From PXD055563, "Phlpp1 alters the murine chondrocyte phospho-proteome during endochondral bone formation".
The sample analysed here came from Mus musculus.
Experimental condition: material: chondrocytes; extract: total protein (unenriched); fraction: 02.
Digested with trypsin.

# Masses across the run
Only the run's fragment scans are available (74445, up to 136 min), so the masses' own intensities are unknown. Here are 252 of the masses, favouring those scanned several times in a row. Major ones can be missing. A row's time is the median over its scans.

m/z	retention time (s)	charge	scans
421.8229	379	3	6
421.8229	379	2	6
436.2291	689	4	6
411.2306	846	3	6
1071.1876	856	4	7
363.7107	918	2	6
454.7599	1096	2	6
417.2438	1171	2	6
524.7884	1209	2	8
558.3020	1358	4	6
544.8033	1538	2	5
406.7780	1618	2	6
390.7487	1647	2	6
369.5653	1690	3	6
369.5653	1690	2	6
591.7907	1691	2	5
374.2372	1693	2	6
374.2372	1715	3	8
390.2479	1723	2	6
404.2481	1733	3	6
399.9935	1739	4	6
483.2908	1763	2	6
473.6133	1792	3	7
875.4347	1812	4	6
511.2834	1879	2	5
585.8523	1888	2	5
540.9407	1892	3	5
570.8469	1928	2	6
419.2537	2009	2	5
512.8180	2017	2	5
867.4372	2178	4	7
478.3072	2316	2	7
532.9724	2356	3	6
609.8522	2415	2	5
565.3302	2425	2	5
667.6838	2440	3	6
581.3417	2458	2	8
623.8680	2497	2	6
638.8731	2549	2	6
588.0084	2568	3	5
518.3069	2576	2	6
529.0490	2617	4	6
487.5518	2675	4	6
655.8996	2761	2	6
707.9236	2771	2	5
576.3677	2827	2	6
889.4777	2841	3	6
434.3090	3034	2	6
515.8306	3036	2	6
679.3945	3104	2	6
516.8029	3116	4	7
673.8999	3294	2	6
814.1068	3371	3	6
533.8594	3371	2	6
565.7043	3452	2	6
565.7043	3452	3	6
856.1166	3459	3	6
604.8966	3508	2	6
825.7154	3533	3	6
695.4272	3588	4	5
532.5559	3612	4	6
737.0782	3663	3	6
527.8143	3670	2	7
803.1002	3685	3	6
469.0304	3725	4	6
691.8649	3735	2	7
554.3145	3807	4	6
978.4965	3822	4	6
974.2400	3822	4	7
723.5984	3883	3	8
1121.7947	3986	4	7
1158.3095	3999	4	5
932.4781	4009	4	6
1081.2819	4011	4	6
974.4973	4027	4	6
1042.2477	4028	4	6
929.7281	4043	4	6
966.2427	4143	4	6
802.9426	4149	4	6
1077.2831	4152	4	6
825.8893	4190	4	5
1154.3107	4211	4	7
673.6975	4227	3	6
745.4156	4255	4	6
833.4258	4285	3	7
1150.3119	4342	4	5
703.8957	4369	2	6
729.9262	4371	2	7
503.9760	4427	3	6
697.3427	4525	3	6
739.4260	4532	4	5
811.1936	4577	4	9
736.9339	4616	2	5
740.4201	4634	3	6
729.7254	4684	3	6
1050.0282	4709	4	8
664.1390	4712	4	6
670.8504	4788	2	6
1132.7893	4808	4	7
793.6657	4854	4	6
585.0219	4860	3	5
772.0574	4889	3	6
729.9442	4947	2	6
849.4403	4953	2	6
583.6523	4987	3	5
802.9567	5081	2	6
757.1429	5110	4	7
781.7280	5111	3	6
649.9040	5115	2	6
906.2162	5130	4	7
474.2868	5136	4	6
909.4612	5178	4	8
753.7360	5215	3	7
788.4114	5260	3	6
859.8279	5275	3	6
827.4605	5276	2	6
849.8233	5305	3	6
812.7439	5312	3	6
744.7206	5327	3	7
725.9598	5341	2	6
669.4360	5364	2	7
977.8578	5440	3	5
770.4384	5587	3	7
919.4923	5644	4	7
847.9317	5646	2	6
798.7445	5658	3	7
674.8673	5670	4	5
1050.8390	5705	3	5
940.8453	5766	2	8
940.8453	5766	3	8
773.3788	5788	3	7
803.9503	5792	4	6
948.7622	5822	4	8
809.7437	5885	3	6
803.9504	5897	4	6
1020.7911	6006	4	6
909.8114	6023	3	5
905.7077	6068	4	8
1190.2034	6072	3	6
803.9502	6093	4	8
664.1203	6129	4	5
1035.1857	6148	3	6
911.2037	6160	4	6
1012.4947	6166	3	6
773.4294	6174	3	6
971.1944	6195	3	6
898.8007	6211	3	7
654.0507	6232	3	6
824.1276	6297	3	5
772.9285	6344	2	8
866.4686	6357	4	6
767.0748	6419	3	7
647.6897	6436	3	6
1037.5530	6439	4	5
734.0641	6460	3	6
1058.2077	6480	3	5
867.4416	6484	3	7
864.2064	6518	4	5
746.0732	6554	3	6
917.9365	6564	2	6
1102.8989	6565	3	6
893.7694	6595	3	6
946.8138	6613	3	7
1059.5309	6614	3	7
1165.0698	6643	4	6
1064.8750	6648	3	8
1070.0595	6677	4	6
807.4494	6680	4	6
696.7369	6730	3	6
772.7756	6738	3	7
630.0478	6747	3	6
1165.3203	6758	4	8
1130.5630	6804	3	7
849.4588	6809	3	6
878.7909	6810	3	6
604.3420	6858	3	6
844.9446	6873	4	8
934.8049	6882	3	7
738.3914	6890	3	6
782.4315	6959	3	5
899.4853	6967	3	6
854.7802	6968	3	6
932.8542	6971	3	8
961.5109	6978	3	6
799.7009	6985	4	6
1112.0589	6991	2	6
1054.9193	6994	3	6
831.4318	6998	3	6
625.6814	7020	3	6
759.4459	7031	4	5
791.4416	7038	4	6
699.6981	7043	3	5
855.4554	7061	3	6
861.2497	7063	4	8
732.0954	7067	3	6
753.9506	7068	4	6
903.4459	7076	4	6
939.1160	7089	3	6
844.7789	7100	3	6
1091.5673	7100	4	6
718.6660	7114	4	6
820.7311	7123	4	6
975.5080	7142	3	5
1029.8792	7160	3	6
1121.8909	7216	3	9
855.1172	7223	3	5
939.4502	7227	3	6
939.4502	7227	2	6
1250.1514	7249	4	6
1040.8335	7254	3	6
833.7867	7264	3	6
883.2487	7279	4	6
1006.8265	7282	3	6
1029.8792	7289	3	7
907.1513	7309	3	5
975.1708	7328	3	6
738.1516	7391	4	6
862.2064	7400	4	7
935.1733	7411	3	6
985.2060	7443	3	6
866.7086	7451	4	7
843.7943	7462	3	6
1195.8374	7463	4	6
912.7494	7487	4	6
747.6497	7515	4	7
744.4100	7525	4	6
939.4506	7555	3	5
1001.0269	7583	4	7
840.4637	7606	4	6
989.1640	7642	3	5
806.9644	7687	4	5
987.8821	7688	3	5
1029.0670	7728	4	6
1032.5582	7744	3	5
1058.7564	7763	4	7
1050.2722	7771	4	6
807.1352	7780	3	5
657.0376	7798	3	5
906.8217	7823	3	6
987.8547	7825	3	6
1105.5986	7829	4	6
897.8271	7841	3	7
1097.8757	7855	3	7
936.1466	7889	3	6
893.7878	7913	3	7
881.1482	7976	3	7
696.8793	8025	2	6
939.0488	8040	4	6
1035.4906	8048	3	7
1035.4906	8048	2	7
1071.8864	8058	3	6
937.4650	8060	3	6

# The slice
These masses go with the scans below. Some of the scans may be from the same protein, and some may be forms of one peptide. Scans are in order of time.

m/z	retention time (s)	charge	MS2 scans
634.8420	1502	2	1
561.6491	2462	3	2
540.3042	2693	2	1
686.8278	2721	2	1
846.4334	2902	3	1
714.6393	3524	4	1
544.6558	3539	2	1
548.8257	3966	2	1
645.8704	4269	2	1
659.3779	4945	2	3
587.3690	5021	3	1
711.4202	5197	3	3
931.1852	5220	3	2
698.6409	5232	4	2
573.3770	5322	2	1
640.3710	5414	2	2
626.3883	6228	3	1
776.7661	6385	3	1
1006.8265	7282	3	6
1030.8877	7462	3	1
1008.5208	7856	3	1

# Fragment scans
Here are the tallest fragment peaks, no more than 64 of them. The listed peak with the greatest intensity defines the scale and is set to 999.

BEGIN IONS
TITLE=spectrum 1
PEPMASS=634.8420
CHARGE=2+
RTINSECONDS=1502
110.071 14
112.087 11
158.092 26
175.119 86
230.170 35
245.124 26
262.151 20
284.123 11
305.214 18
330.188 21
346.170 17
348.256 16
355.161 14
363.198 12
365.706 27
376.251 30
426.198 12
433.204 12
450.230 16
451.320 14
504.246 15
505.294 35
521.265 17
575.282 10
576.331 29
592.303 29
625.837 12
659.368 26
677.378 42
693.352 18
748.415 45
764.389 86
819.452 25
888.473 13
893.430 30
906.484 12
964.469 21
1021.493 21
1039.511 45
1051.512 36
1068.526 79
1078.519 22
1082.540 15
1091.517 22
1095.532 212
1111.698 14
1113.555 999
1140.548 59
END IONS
Best candidate: [+304.2071]-AEATAASTSR
How sure: very high
Peak labels:
| m/z | ion |
|---|---|
| 112.087 | Imm-R-NH3 |
| 158.092 | y1-NH3 |
| 175.119 | y1 |
| 245.124 | y2-NH3 |
| 262.151 | y2 |
| 305.214 | tag ion |
| 346.170 | y3-NH3 |
| 348.256 | a1 |
| 363.198 | y3 |
| 376.251 | b1 |
| 433.204 | y4-NH3 |
| 450.230 | y4 |
| 504.246 | y5-NH3 |
| 505.294 | b2 |
| 521.265 | y5 |
| 575.282 | y6-NH3 |
| 576.331 | b3 |
| 592.303 | y6 |
| 625.837 | p-H2O 2+ |
| 659.368 | b4-H2O |
| 677.378 | b4 |
| 693.352 | y7 |
| 748.415 | b5 |
| 764.389 | y8 |
| 819.452 | b6 |
| 888.473 | b7-H2O |
| 893.430 | y9 |
| 906.484 | b7 |

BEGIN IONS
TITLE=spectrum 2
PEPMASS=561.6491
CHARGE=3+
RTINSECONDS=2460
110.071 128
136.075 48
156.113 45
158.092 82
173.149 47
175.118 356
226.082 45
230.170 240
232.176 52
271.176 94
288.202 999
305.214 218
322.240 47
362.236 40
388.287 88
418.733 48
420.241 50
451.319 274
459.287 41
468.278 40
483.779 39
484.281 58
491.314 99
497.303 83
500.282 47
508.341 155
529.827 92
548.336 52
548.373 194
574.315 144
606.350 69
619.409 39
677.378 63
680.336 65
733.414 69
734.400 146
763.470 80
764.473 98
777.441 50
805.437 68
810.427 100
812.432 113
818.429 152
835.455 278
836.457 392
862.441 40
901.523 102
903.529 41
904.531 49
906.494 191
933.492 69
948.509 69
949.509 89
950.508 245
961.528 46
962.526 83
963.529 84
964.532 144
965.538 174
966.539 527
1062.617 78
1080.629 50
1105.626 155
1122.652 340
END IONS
Best candidate: [+304.2071]-YRPDLRM[+15.9949]AAIR picked at isotope +1
How sure: high
Peak labels:
| m/z | ion |
|---|---|
| 136.075 | Imm-Y |
| 158.092 | y1-NH3 |
| 175.118 | y1 |
| 271.176 | y2-NH3 |
| 288.202 | y2 |
| 305.214 | tag ion |
| 418.733 | b4 2+ |
| 468.278 | b1 |
| 733.414 | y6 |
| 836.457 | b4 |
| 961.528 | y8 |
| 962.526 | y8 isotope |
| 963.529 | y8 2nd isotope |

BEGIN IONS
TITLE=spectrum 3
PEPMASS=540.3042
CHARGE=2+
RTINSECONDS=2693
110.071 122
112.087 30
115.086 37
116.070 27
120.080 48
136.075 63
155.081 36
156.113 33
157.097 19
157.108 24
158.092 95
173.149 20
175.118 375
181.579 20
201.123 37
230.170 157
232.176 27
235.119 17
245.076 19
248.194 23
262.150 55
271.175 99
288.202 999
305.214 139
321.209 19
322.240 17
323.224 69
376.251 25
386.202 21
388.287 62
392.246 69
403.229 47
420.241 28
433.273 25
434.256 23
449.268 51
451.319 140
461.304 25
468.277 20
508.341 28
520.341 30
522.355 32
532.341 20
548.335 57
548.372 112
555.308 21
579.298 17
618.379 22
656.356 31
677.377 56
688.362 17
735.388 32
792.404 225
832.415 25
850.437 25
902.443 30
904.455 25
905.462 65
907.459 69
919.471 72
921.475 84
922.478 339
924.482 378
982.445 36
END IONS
Best candidate: [+304.2071]-SGVEDLR
How sure: very high
Peak labels:
| m/z | ion |
|---|---|
| 112.087 | Imm-R-NH3 |
| 157.097 | internal-GV |
| 157.108 | y1-H2O |
| 158.092 | y1-NH3 |
| 175.118 | y1 |
| 245.076 | internal-ED |
| 271.175 | y2-NH3 |
| 288.202 | y2 |
| 305.214 | tag ion |
| 386.202 | y3-NH3 |
| 392.246 | b1 |
| 403.229 | y3 |
| 449.268 | b2 |
| 520.341 | a3 |
| 548.335 | b3 |
| 677.377 | b4 |
| 688.362 | y6 |
| 792.404 | b5 |

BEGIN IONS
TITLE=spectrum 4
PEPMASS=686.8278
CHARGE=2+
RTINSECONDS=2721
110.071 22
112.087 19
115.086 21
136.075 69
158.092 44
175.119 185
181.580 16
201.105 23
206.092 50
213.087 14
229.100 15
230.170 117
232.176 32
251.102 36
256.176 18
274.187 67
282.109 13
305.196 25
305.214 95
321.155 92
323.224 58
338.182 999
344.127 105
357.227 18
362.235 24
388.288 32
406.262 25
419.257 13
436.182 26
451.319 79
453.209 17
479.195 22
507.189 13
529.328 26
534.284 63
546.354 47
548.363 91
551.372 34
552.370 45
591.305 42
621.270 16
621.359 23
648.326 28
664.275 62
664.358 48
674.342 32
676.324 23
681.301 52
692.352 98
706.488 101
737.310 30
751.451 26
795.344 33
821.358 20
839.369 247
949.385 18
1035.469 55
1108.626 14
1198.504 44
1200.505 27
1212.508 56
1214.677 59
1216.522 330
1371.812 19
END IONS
Best candidate: [+304.2071]-GGDGTPMDYR
How sure: very high
Peak labels:
| m/z | ion |
|---|---|
| 112.087 | Imm-R-NH3 |
| 136.075 | Imm-Y |
| 158.092 | y1-NH3 |
| 175.119 | y1 |
| 201.105 | internal-PM-CO |
| 229.100 | internal-PM |
| 305.214 | tag ion |
| 321.155 | y2-NH3 |
| 338.182 | y2 |
| 344.127 | internal-PMD |
| 362.235 | b1 |
| 419.257 | b2 |
| 436.182 | y3-NH3 |
| 453.209 | y3 |
| 507.189 | internal-PMDY |
| 534.284 | b3 |
| 591.305 | b4 |
| 664.275 | y5-NH3 |
| 664.358 | a5 |
| 674.342 | b5-H2O |
| 681.301 | y5 |
| 692.352 | b5 |
| 821.358 | y7-H2O |
| 839.369 | y7 |
| 1035.469 | b8 |

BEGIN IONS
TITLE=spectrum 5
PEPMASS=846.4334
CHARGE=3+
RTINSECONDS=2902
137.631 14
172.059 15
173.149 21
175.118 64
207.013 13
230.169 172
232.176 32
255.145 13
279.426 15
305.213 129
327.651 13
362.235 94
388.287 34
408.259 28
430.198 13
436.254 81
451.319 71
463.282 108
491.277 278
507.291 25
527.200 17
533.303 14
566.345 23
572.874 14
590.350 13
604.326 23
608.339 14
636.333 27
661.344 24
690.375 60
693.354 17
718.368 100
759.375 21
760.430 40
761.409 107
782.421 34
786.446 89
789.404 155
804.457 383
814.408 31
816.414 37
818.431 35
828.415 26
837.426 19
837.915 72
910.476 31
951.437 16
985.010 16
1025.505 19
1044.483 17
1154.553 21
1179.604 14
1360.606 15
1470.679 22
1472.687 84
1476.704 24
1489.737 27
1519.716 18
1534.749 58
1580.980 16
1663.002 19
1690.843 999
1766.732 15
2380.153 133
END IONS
Best candidate: [+304.2071]-MAEGEEK[+304.2071]EDQSEDK[+304.2071]
How sure: high
Peak labels:
| m/z | ion |
|---|---|
| 305.213 | tag ion |
| 408.259 | a1 |
| 436.254 | b1 |
| 451.319 | y1 |
| 507.291 | b2 |
| 566.345 | y2 |
| 608.339 | a3 |
| 636.333 | b3 |
| 693.354 | b4 |
| 782.421 | y4 |
| 814.408 | b9 2+ |
| 910.476 | y5 |
| 951.437 | b6 |
| 1025.505 | y6 |
| 1154.553 | y7 |

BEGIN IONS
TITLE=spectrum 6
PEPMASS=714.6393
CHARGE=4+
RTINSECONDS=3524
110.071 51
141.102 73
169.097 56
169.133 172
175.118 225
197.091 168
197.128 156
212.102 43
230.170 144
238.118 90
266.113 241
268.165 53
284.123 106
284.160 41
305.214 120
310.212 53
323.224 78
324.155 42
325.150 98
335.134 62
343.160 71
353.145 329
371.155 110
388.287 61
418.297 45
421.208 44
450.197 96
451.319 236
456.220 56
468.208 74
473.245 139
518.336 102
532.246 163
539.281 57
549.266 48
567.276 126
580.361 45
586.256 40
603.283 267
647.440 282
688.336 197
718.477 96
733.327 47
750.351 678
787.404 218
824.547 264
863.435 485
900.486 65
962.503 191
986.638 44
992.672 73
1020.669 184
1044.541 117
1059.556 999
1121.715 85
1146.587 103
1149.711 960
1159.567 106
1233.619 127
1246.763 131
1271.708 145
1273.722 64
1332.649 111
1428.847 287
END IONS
Best candidate: [+304.2071]-SK[+304.2071]PVEPPPEQNGSIVSQPNSR
How sure: high
Peak labels:
| m/z | ion |
|---|---|
| 175.118 | y1 |
| 305.214 | tag ion |
| 324.155 | internal-EPP |
| 421.208 | internal-EPPP |
| 456.220 | y4-NH3 |
| 473.245 | y4 |
| 549.266 | internal-PPPEQ |
| 688.336 | y6 |
| 787.404 | y7 |
| 824.547 | b2 |
| 900.486 | y8 |
| 992.672 | a4 |
| 1020.669 | b4 |
| 1044.541 | y10 |
| 1121.715 | a5 |
| 1149.711 | b5 |
| 1246.763 | b6 |

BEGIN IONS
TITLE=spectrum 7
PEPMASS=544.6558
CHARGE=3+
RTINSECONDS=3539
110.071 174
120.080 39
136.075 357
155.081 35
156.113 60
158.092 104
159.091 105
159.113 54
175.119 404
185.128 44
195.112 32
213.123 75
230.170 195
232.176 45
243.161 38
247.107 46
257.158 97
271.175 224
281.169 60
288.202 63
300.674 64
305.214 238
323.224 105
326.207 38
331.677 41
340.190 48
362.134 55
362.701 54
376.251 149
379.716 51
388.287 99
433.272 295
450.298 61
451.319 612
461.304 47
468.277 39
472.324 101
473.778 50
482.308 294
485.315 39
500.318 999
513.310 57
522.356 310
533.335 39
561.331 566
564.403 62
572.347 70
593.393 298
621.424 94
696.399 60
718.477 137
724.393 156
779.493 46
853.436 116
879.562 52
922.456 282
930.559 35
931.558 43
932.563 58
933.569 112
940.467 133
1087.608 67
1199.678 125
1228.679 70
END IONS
Best candidate: [+304.2071]-AHSWQPGIK[+304.2071]
How sure: very high
Peak labels:
| m/z | ion |
|---|---|
| 110.071 | Imm-H |
| 159.091 | Imm-W |
| 257.158 | b2 2+ |
| 300.674 | b3 2+ |
| 305.214 | tag ion |
| 376.251 | b1 |
| 451.319 | y1 |
| 485.315 | a2 |
| 513.310 | b2 |
| 564.403 | y2 |
| 572.347 | a3 |
| 621.424 | y3 |
| 718.477 | y4 |
Apparently also in the isolation window: [+304.2071]-QQYESVAAK[+304.2071]/3 at m/z 544.65, with y2 522.356, b2 561.331, y3 593.393, b3 724.393, y5 779.493, b4 853.436, b5 940.467

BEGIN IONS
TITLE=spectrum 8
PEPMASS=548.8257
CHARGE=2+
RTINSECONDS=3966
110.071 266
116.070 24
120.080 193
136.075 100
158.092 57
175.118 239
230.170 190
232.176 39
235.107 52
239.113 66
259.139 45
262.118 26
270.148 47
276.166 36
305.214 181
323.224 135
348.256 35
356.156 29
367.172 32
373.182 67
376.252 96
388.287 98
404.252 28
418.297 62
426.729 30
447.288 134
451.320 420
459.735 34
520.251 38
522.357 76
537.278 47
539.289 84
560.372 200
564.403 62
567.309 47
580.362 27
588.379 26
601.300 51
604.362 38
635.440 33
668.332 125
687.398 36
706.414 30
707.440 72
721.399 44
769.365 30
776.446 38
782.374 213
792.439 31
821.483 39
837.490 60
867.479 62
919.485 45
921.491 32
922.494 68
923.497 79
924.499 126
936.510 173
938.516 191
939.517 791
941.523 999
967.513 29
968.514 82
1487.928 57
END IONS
Best candidate: [+304.2071]-AALFNTR
How sure: very high
Peak labels:
| m/z | ion |
|---|---|
| 120.080 | Imm-F |
| 158.092 | y1-NH3 |
| 175.118 | y1 |
| 259.139 | y2-NH3 |
| 276.166 | y2 |
| 305.214 | tag ion |
| 348.256 | a1 |
| 373.182 | y3-NH3 |
| 376.252 | b1 |
| 447.288 | b2 |
| 520.251 | y4-NH3 |
| 537.278 | y4 |
| 560.372 | b3 |
| 707.440 | b4 |
| 721.399 | y6 |
| 821.483 | b5 |

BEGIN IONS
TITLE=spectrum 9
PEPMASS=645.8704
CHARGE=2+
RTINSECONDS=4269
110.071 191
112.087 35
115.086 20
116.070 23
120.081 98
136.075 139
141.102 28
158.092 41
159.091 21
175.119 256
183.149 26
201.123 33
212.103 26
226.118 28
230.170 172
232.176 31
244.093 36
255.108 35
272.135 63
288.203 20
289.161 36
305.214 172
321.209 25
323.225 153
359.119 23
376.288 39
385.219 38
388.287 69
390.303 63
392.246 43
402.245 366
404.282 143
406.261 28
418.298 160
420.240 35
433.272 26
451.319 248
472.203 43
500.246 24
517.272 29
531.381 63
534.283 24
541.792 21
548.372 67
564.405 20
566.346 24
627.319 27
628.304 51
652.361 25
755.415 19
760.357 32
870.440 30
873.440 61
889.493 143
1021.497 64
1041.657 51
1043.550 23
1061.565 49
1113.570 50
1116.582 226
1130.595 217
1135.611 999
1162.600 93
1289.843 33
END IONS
Best candidate: [+304.2071]-LLDQDLNR
How sure: very high
Peak labels:
| m/z | ion |
|---|---|
| 112.087 | Imm-R-NH3 |
| 158.092 | y1-NH3 |
| 175.119 | y1 |
| 272.135 | y2-NH3 |
| 289.161 | y2 |
| 305.214 | tag ion |
| 359.119 | internal-DQD |
| 385.219 | y3-NH3 |
| 390.303 | a1 |
| 402.245 | y3 |
| 418.298 | b1 |
| 472.203 | internal-LDQD |
| 500.246 | y4-NH3 |
| 517.272 | y4 |
| 531.381 | b2 |
| 627.319 | y5-H2O |
| 628.304 | y5-NH3 |
| 760.357 | y6 |
| 873.440 | y7 |
| 889.493 | b5 |

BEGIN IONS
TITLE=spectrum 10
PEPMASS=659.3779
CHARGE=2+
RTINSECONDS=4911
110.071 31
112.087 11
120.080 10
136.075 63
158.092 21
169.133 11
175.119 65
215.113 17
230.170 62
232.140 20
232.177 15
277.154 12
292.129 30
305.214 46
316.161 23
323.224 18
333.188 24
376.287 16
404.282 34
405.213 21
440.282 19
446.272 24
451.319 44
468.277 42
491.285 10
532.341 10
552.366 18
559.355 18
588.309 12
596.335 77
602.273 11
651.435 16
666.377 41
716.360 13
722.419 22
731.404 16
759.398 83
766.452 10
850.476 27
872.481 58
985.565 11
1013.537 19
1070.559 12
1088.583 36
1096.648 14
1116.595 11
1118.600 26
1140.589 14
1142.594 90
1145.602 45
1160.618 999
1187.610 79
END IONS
Best candidate: [+304.2071]-YQYLLTGR
How sure: very high
Peak labels:
| m/z | ion |
|---|---|
| 112.087 | Imm-R-NH3 |
| 136.075 | Imm-Y |
| 158.092 | y1-NH3 |
| 175.119 | y1 |
| 215.113 | y2-NH3 |
| 232.140 | y2 |
| 305.214 | tag ion |
| 316.161 | y3-NH3 |
| 333.188 | y3 |
| 405.213 | internal-QYL |
| 440.282 | a1 |
| 446.272 | y4 |
| 468.277 | b1 |
| 491.285 | internal-YLLT |
| 559.355 | y5 |
| 596.335 | b2 |
| 722.419 | y6 |
| 731.404 | a3 |
| 759.398 | b3 |
| 850.476 | y7 |
| 872.481 | b4 |
| 985.565 | b5 |

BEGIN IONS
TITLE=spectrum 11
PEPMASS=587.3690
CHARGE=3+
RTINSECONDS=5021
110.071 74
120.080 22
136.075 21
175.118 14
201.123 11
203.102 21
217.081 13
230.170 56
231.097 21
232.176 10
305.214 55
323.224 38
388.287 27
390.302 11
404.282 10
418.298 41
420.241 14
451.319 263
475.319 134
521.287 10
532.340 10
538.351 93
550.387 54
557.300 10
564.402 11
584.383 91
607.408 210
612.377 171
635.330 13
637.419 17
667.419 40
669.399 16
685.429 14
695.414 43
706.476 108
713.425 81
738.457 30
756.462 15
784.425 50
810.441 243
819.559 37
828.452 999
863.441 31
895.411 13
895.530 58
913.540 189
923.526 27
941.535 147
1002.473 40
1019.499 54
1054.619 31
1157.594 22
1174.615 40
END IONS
Best candidate: [+304.2071]-LGHTDILVGVK[+304.2071]
How sure: very high
Peak labels:
| m/z | ion |
|---|---|
| 110.071 | Imm-H |
| 217.081 | internal-TD |
| 305.214 | tag ion |
| 390.302 | a1 |
| 418.298 | b1 |
| 451.319 | y1 |
| 475.319 | b2 |
| 550.387 | y2 |
| 584.383 | a3 |
| 607.408 | y3 |
| 612.377 | b3 |
| 685.429 | a4 |
| 695.414 | b4-H2O |
| 706.476 | y4 |
| 713.425 | b4 |
| 810.441 | b5-H2O |
| 819.559 | y5 |
| 828.452 | b5 |
| 913.540 | a6 |
| 923.526 | b6-H2O |
| 941.535 | b6 |
| 1054.619 | b7 |

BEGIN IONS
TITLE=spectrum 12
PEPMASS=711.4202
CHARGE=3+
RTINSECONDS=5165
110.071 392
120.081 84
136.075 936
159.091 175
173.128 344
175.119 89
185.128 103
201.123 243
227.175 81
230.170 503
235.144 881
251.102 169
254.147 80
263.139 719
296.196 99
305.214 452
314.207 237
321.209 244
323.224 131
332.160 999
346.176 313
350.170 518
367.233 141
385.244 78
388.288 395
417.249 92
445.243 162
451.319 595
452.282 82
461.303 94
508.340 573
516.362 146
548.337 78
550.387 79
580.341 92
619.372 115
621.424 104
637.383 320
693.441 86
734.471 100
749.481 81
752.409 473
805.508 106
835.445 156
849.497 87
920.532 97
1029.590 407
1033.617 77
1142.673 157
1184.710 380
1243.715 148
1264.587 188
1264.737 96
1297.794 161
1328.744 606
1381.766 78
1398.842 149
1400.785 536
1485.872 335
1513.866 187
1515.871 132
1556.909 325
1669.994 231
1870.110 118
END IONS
Best candidate: VYSILASTLK[+304.2071]DEGK[+304.2071]
How sure: very high
Peak labels:
| m/z | ion |
|---|---|
| 136.075 | Imm-Y |
| 173.128 | internal-SI-CO |
| 185.128 | internal-LA |
| 201.123 | internal-SI |
| 227.175 | internal-IL |
| 235.144 | a2 |
| 251.102 | internal-YS |
| 263.139 | b2 |
| 296.196 | internal-SIL-H2O |
| 305.214 | tag ion |
| 314.207 | internal-SIL |
| 332.160 | b3-H2O |
| 350.170 | b3 |
| 385.244 | internal-SILA |
| 445.243 | b4-H2O |
| 451.319 | y1 |
| 508.340 | y2 |
| 548.337 | internal-K[+304.2071]D |
| 619.372 | y3-H2O |
| 637.383 | y3 |
| 734.471 | internal-STLK[+304.2071] |
| 752.409 | y4 |
| 1184.710 | y5 |
| 1297.794 | y6 |
| 1398.842 | y7 |
| 1485.872 | y8 |
| 1556.909 | y9 |
| 1669.994 | y10 |
| 1870.110 | y12 |

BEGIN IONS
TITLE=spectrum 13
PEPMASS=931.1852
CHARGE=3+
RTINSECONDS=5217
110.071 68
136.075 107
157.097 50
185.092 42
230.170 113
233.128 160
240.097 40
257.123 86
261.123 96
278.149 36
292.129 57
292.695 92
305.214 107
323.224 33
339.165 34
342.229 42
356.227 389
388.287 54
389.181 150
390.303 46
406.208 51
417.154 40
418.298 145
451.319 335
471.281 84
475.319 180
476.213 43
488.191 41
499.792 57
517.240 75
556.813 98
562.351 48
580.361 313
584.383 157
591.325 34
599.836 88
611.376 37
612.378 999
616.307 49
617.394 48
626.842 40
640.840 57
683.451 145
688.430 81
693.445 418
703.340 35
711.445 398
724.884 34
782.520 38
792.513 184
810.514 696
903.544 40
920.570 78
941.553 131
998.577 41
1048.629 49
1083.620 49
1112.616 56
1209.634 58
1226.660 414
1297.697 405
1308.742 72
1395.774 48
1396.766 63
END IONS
Best candidate: [+304.2071]-LGHVVMGNNAVSPYQQVIEK[+304.2071]
How sure: very high
Peak labels:
| m/z | ion |
|---|---|
| 110.071 | Imm-H |
| 136.075 | Imm-Y |
| 157.097 | internal-SP-CO |
| 185.092 | internal-SP |
| 233.128 | internal-PY-CO |
| 257.123 | internal-QQ |
| 261.123 | internal-PY |
| 292.129 | internal-YQ |
| 305.214 | tag ion |
| 356.227 | b4 2+ |
| 389.181 | internal-PYQ |
| 390.303 | a1 |
| 417.154 | internal-MGNN |
| 418.298 | b1 |
| 451.319 | y1 |
| 471.281 | b6 2+ |
| 475.319 | b2 |
| 476.213 | internal-SPYQ |
| 499.792 | b7 2+ |
| 517.240 | internal-PYQQ |
| 556.813 | b8 2+ |
| 562.351 | y2-H2O |
| 580.361 | y2 |
| 584.383 | a3 |
| 612.378 | b3 |
| 616.307 | internal-PYQQV |
| 640.840 | b10-NH3 2+ |
| 683.451 | a4 |
| 693.445 | y3 |
| 711.445 | b4 |
| 782.520 | a5 |
| 792.513 | y4 |
| 810.514 | b5 |
| 903.544 | y5-NH3 |
| 920.570 | y5 |
| 941.553 | b6 |
| 998.577 | b7 |
| 1048.629 | y6 |
| 1112.616 | b8 |
| 1209.634 | b9-NH3 |
| 1226.660 | b9 |
| 1297.697 | b10 |
| 1308.742 | y8 |
| 1395.774 | y9 |
| 1396.766 | b11 |

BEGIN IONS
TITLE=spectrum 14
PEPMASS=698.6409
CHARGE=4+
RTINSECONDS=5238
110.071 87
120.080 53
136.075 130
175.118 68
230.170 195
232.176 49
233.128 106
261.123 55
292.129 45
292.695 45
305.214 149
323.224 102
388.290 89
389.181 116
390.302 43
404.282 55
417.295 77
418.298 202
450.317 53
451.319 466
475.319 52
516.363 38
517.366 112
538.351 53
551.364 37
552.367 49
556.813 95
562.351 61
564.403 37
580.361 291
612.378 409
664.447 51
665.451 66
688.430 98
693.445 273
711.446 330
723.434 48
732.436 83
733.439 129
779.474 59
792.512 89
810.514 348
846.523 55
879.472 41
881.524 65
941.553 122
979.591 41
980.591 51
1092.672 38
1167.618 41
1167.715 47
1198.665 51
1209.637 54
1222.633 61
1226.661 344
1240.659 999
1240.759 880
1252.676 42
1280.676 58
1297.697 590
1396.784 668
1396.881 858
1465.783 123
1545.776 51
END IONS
The same neutral mass as scan 13, at another charge and at about the same time. The peaks in common include that scan's b6, b8 2+, b9, b10, y1, y2, y3 and y4.
Best candidate: [+304.2071]-LGHVVMGNNAVSPYQQVIEK[+304.2071]
How sure: very high
Peak labels:
| m/z | ion |
|---|---|
| 110.071 | Imm-H |
| 136.075 | Imm-Y |
| 233.128 | internal-PY-CO |
| 261.123 | internal-PY |
| 292.129 | internal-YQ |
| 305.214 | tag ion |
| 389.181 | internal-PYQ |
| 390.302 | a1 |
| 418.298 | b1 |
| 451.319 | y1 |
| 475.319 | b2 |
| 556.813 | b8 2+ |
| 562.351 | y2-H2O |
| 580.361 | y2 |
| 612.378 | b3 |
| 693.445 | y3 |
| 711.446 | b4 |
| 792.512 | y4 |
| 810.514 | b5 |
| 941.553 | b6 |
| 1198.665 | a9 |
| 1209.637 | b9-NH3 |
| 1226.661 | b9 |
| 1280.676 | b10-NH3 |
| 1297.697 | b10 |
| 1465.783 | b12-H2O |

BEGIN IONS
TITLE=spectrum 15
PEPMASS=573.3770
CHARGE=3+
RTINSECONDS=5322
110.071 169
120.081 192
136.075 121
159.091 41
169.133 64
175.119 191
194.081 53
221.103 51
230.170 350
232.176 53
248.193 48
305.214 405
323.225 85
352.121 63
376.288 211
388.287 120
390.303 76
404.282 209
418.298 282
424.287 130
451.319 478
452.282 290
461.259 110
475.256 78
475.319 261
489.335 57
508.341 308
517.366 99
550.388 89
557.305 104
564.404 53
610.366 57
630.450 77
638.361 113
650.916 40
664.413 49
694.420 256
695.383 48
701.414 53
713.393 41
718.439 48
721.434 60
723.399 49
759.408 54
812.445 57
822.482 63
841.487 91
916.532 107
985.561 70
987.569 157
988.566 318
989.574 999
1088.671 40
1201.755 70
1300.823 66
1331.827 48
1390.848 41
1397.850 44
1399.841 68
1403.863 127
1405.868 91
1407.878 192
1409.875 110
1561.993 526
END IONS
Best candidate: [+304.2071]-LVLVK[+304.2071]PLGDR
How sure: high
Peak labels:
| m/z | ion |
|---|---|
| 175.119 | y1 |
| 305.214 | tag ion |
| 390.303 | a1 |
| 418.298 | b1 |
| 517.366 | b2 |
| 557.305 | y5 |
| 630.450 | b3 |
| 650.916 | y9 2+ |
| 1088.671 | y7 |
| 1201.755 | y8 |
| 1300.823 | y9 |

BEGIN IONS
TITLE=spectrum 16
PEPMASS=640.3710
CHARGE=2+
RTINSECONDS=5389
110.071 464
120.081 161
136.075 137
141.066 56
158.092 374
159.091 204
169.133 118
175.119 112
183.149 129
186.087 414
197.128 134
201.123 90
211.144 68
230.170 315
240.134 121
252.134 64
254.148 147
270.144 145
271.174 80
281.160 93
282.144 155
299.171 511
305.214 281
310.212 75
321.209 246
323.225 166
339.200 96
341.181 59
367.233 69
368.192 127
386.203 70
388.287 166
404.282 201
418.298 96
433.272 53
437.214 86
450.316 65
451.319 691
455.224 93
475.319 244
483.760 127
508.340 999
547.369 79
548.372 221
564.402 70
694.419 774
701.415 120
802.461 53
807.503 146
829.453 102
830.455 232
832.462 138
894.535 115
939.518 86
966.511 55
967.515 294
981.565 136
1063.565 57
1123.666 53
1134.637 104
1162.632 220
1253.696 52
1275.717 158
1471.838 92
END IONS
Best candidate: NALSSLWGK[+304.2071]
How sure: very high
Peak labels:
| m/z | ion |
|---|---|
| 158.092 | a2 |
| 159.091 | Imm-W |
| 186.087 | b2 |
| 201.123 | internal-LS |
| 271.174 | a3 |
| 281.160 | b3-H2O |
| 282.144 | b3-NH3 |
| 299.171 | b3 |
| 305.214 | tag ion |
| 368.192 | b4-H2O |
| 386.203 | b4 |
| 451.319 | y1 |
| 455.224 | b5-H2O |
| 508.340 | y2 |
| 694.419 | y3 |
| 807.503 | y4 |
| 894.535 | y5 |
| 981.565 | y6 |

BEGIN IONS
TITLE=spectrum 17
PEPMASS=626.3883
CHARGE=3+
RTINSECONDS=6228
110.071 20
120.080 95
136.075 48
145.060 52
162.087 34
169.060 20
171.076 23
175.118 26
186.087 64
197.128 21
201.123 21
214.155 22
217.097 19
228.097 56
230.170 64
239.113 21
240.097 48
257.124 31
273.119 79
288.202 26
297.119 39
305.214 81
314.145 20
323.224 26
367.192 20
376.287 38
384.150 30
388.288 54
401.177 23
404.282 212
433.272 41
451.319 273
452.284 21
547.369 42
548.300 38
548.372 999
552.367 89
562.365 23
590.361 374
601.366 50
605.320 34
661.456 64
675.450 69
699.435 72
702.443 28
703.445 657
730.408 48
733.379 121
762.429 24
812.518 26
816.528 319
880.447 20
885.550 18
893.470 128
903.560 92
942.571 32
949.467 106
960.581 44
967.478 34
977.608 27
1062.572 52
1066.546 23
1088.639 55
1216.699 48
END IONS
Best candidate: [+304.2071]-VWIISGQQLPK[+304.2071]
How sure: very high
Peak labels:
| m/z | ion |
|---|---|
| 145.060 | internal-SG |
| 186.087 | internal-GQ |
| 201.123 | internal-IS |
| 257.124 | internal-QQ |
| 273.119 | internal-SGQ |
| 305.214 | tag ion |
| 314.145 | internal-GQQ |
| 376.287 | a1 |
| 401.177 | internal-SGQQ |
| 404.282 | b1 |
| 451.319 | y1 |
| 548.372 | y2 |
| 562.365 | a2 |
| 590.361 | b2 |
| 661.456 | y3 |
| 675.450 | a3 |
| 703.445 | b3 |
| 816.528 | b4 |
| 885.550 | b5-H2O |
| 903.560 | b5 |
| 942.571 | b6-H2O |
| 960.581 | b6 |
| 1088.639 | b7 |
| 1216.699 | b8 |
Apparently also in the isolation window: [+304.2071]-QDGQFSVLFTK[+304.2071]/3 at m/z 626.69, with b2 548.300, y2 552.367, b3 605.320, y3 699.435, b4 733.379, y4 812.518, b5 880.447, b6 967.478, b7 1066.546

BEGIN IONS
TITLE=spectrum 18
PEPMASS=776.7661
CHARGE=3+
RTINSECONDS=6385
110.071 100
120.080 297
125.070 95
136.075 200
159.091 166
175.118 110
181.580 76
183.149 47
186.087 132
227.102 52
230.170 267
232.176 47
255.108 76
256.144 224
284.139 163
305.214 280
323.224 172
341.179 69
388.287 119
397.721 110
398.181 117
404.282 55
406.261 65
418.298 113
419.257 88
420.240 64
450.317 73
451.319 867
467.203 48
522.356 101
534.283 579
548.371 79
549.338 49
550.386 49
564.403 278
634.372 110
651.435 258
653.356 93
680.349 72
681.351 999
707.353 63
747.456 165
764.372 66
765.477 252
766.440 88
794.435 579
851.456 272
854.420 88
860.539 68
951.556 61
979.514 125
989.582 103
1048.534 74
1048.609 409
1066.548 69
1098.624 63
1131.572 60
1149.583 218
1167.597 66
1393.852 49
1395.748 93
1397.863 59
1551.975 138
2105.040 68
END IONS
Best candidate: [+304.2071]-NDFIGQSTIPWNSLK[+304.2071]
How sure: very high
Peak labels:
| m/z | ion |
|---|---|
| 120.080 | Imm-F |
| 159.091 | Imm-W |
| 186.087 | internal-GQ |
| 256.144 | internal-PW-CO |
| 284.139 | internal-PW |
| 305.214 | tag ion |
| 398.181 | internal-PWN |
| 419.257 | b1 |
| 451.319 | y1 |
| 534.283 | b2 |
| 564.403 | y2 |
| 651.435 | y3 |
| 653.356 | a3 |
| 681.351 | b3 |
| 765.477 | y4 |
| 766.440 | a4 |
| 794.435 | b4 |
| 851.456 | b5 |
| 951.556 | y5 |
| 979.514 | b6 |
| 1048.534 | b7-H2O |
| 1048.609 | y6 |
| 1066.548 | b7 |
| 1149.583 | b8-H2O |
| 1167.597 | b8 |

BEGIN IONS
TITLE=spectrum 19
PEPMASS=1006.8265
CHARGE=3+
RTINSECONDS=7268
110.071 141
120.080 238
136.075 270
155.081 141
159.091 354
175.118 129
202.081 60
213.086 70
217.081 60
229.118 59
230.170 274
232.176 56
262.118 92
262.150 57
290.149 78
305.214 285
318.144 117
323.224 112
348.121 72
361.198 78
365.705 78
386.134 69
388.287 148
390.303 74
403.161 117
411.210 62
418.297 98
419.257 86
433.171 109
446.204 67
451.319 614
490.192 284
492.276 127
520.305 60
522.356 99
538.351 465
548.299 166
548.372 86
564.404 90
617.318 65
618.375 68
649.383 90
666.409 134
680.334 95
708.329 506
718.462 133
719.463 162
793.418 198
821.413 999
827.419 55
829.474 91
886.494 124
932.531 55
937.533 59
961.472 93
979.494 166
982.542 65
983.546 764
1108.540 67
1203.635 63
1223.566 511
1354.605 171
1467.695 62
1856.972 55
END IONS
Best candidate: [+304.2071]-NEC[+57.0215]LWTDMLSNFGYPGYQSK[+304.2071]
How sure: very high
Peak labels:
| m/z | ion |
|---|---|
| 120.080 | Imm-F |
| 136.075 | Imm-Y |
| 155.081 | internal-PG |
| 159.091 | Imm-W |
| 202.081 | internal-SN |
| 217.081 | internal-TD |
| 262.118 | internal-NF |
| 305.214 | tag ion |
| 318.144 | internal-GYP |
| 348.121 | internal-TDM |
| 403.161 | internal-EC[+57.0215]L |
| 419.257 | b1 |
| 446.204 | internal-MLSN |
| 451.319 | y1 |
| 492.276 | y6 2+ |
| 520.305 | a2 |
| 538.351 | y2 |
| 548.299 | b2 |
| 649.383 | y3-NH3 |
| 666.409 | y3 |
| 680.334 | a3 |
| 708.329 | b3 |
| 793.418 | a4 |
| 821.413 | b4 |
| 829.474 | y4 |
| 886.494 | y5 |
| 983.546 | y6 |
| 1108.540 | b6 |
| 1203.635 | y8 |
| 1223.566 | b7 |
| 1354.605 | b8 |
| 1467.695 | b9 |

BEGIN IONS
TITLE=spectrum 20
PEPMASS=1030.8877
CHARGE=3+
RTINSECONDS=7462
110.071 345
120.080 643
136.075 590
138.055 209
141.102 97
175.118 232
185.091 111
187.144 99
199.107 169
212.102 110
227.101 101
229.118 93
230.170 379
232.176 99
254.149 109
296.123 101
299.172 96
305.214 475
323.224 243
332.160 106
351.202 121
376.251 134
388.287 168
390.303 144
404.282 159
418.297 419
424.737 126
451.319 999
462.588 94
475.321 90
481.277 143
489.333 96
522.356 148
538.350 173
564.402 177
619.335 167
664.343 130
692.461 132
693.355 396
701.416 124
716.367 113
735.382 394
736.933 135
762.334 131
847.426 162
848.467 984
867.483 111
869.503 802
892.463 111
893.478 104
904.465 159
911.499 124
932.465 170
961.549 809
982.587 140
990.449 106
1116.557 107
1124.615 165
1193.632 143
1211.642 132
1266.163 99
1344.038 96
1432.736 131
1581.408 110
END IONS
Best candidate: [+304.2071]-TEEAIIYSYGFSTIASAIPAYSK[+304.2071]
How sure: very high
Peak labels:
| m/z | ion |
|---|---|
| 120.080 | Imm-F |
| 136.075 | Imm-Y |
| 305.214 | tag ion |
| 332.160 | internal-PAY |
| 451.319 | y1 |
| 538.350 | y2 |
| 664.343 | b3 |
| 701.416 | y3 |
| 735.382 | b4 |
| 848.467 | b5 |
| 869.503 | y5 |
| 961.549 | b6 |
| 982.587 | y6 |
| 1124.615 | b7 |
| 1193.632 | b8-H2O |
| 1211.642 | b8 |
Apparently also in the isolation window: [+304.2071]-IC[+57.0215]DPGLTAFEPEALGNLVEGMDFHR/3 at m/z 1031.51, with y1 175.118, b3 693.355, y6 762.334, b5 847.426, y8 990.449

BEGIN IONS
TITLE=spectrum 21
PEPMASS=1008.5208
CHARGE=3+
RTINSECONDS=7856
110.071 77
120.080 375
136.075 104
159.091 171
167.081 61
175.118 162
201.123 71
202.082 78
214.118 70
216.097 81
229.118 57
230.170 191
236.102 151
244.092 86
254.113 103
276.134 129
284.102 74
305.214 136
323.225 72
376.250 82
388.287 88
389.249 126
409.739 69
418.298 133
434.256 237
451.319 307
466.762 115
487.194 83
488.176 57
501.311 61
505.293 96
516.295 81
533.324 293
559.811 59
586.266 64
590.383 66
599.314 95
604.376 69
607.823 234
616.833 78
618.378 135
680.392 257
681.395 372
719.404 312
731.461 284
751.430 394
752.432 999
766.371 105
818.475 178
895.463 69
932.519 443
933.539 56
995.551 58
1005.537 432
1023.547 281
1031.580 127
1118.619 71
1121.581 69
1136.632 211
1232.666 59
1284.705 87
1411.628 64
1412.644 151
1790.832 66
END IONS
Best candidate: [+304.2071]-IWDVNVNSVVSTFPMGSNVLDQQLG
How sure: high
Peak labels:
| m/z | ion |
|---|---|
| 120.080 | Imm-F |
| 159.091 | Imm-W |
| 305.214 | tag ion |
| 418.298 | b1 |
| 604.376 | b2 |
| 719.404 | b3 |
| 818.475 | b4 |
| 932.519 | b5 |
| 1031.580 | b6 |
| 1232.666 | b8 |

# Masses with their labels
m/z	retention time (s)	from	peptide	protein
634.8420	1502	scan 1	[+304.2071]-AEATAASTSR	Snap29
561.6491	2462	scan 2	[+304.2071]-YRPDLRM[+15.9949]AAIR picked at isotope +1	Rpl28
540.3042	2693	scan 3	[+304.2071]-SGVEDLR	Ehbp1
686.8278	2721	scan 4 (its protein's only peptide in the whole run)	[+304.2071]-GGDGTPMDYR	Rbm6 (rests on one peptide)
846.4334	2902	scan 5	[+304.2071]-MAEGEEK[+304.2071]EDQSEDK[+304.2071]	Tgfb1i1
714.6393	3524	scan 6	[+304.2071]-SK[+304.2071]PVEPPPEQNGSIVSQPNSR	Snap29
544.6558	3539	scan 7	[+304.2071]-AHSWQPGIK[+304.2071]	Ehbp1
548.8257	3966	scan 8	[+304.2071]-AALFNTR	Exosc7
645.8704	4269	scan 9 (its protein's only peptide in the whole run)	[+304.2071]-LLDQDLNR	Pop1 (rests on one peptide)
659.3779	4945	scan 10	[+304.2071]-YQYLLTGR	Timp3
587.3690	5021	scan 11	[+304.2071]-LGHTDILVGVK[+304.2071]	Exosc7
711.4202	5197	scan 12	VYSILASTLK[+304.2071]DEGK[+304.2071]	Wdr1
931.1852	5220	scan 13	[+304.2071]-LGHVVMGNNAVSPYQQVIEK[+304.2071]	Eif3e
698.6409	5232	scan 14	[+304.2071]-LGHVVMGNNAVSPYQQVIEK[+304.2071]	Eif3e
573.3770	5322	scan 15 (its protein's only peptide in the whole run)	[+304.2071]-LVLVK[+304.2071]PLGDR	Tasor (rests on one peptide)
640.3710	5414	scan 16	NALSSLWGK[+304.2071]	Eif3e
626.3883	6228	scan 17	[+304.2071]-VWIISGQQLPK[+304.2071]	Plcd1
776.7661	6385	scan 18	[+304.2071]-NDFIGQSTIPWNSLK[+304.2071]	Plcd1
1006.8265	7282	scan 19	[+304.2071]-NEC[+57.0215]LWTDMLSNFGYPGYQSK[+304.2071]	Timp3
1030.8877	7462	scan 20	[+304.2071]-TEEAIIYSYGFSTIASAIPAYSK[+304.2071]	Sptlc1
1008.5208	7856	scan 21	[+304.2071]-IWDVNVNSVVSTFPMGSNVLDQQLG	Wdr1

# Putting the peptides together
- Scans 1 and 6: 2 peptides of Synaptosomal-associated protein 29 (Snap29, Q9ERB0). These scans cover residues 53-62 and 125-145 of its 260 residues.
- Scans 3 and 7: 2 peptides of EH domain-binding protein 1 (Ehbp1, Q69ZW3). These scans cover residues 55-63 and 986-992 of its 1231 residues.
- Scans 8 and 11: 2 peptides of Exosome complex exonuclease RRP42 (Exosc7, Q9D0M0). These scans cover residues 53-63 and 158-164 of its 291 residues.
- Scans 10 and 19: 2 peptides of Metalloproteinase inhibitor 3 (Timp3, P39876). These scans cover residues 100-107 and 161-180 of its 211 residues.
- Scans 12 and 21: 2 peptides of WD repeat-containing protein 1 (Wdr1, O88342). These scans cover residues 260-284 and 471-484 of its 606 residues.
- Scans 13, 14 and 16: 2 peptides of Eukaryotic translation initiation factor 3 subunit E (Eif3e, P60229). These scans cover residues 164-172 and 388-407 of its 445 residues.
- Scans 17 and 18: 2 peptides of 1-phosphatidylinositol 4,5-bisphosphate phosphodiesterase delta-1 (Plcd1, Q8R3B1). These scans cover residues 633-643 and 713-727 of its 756 residues.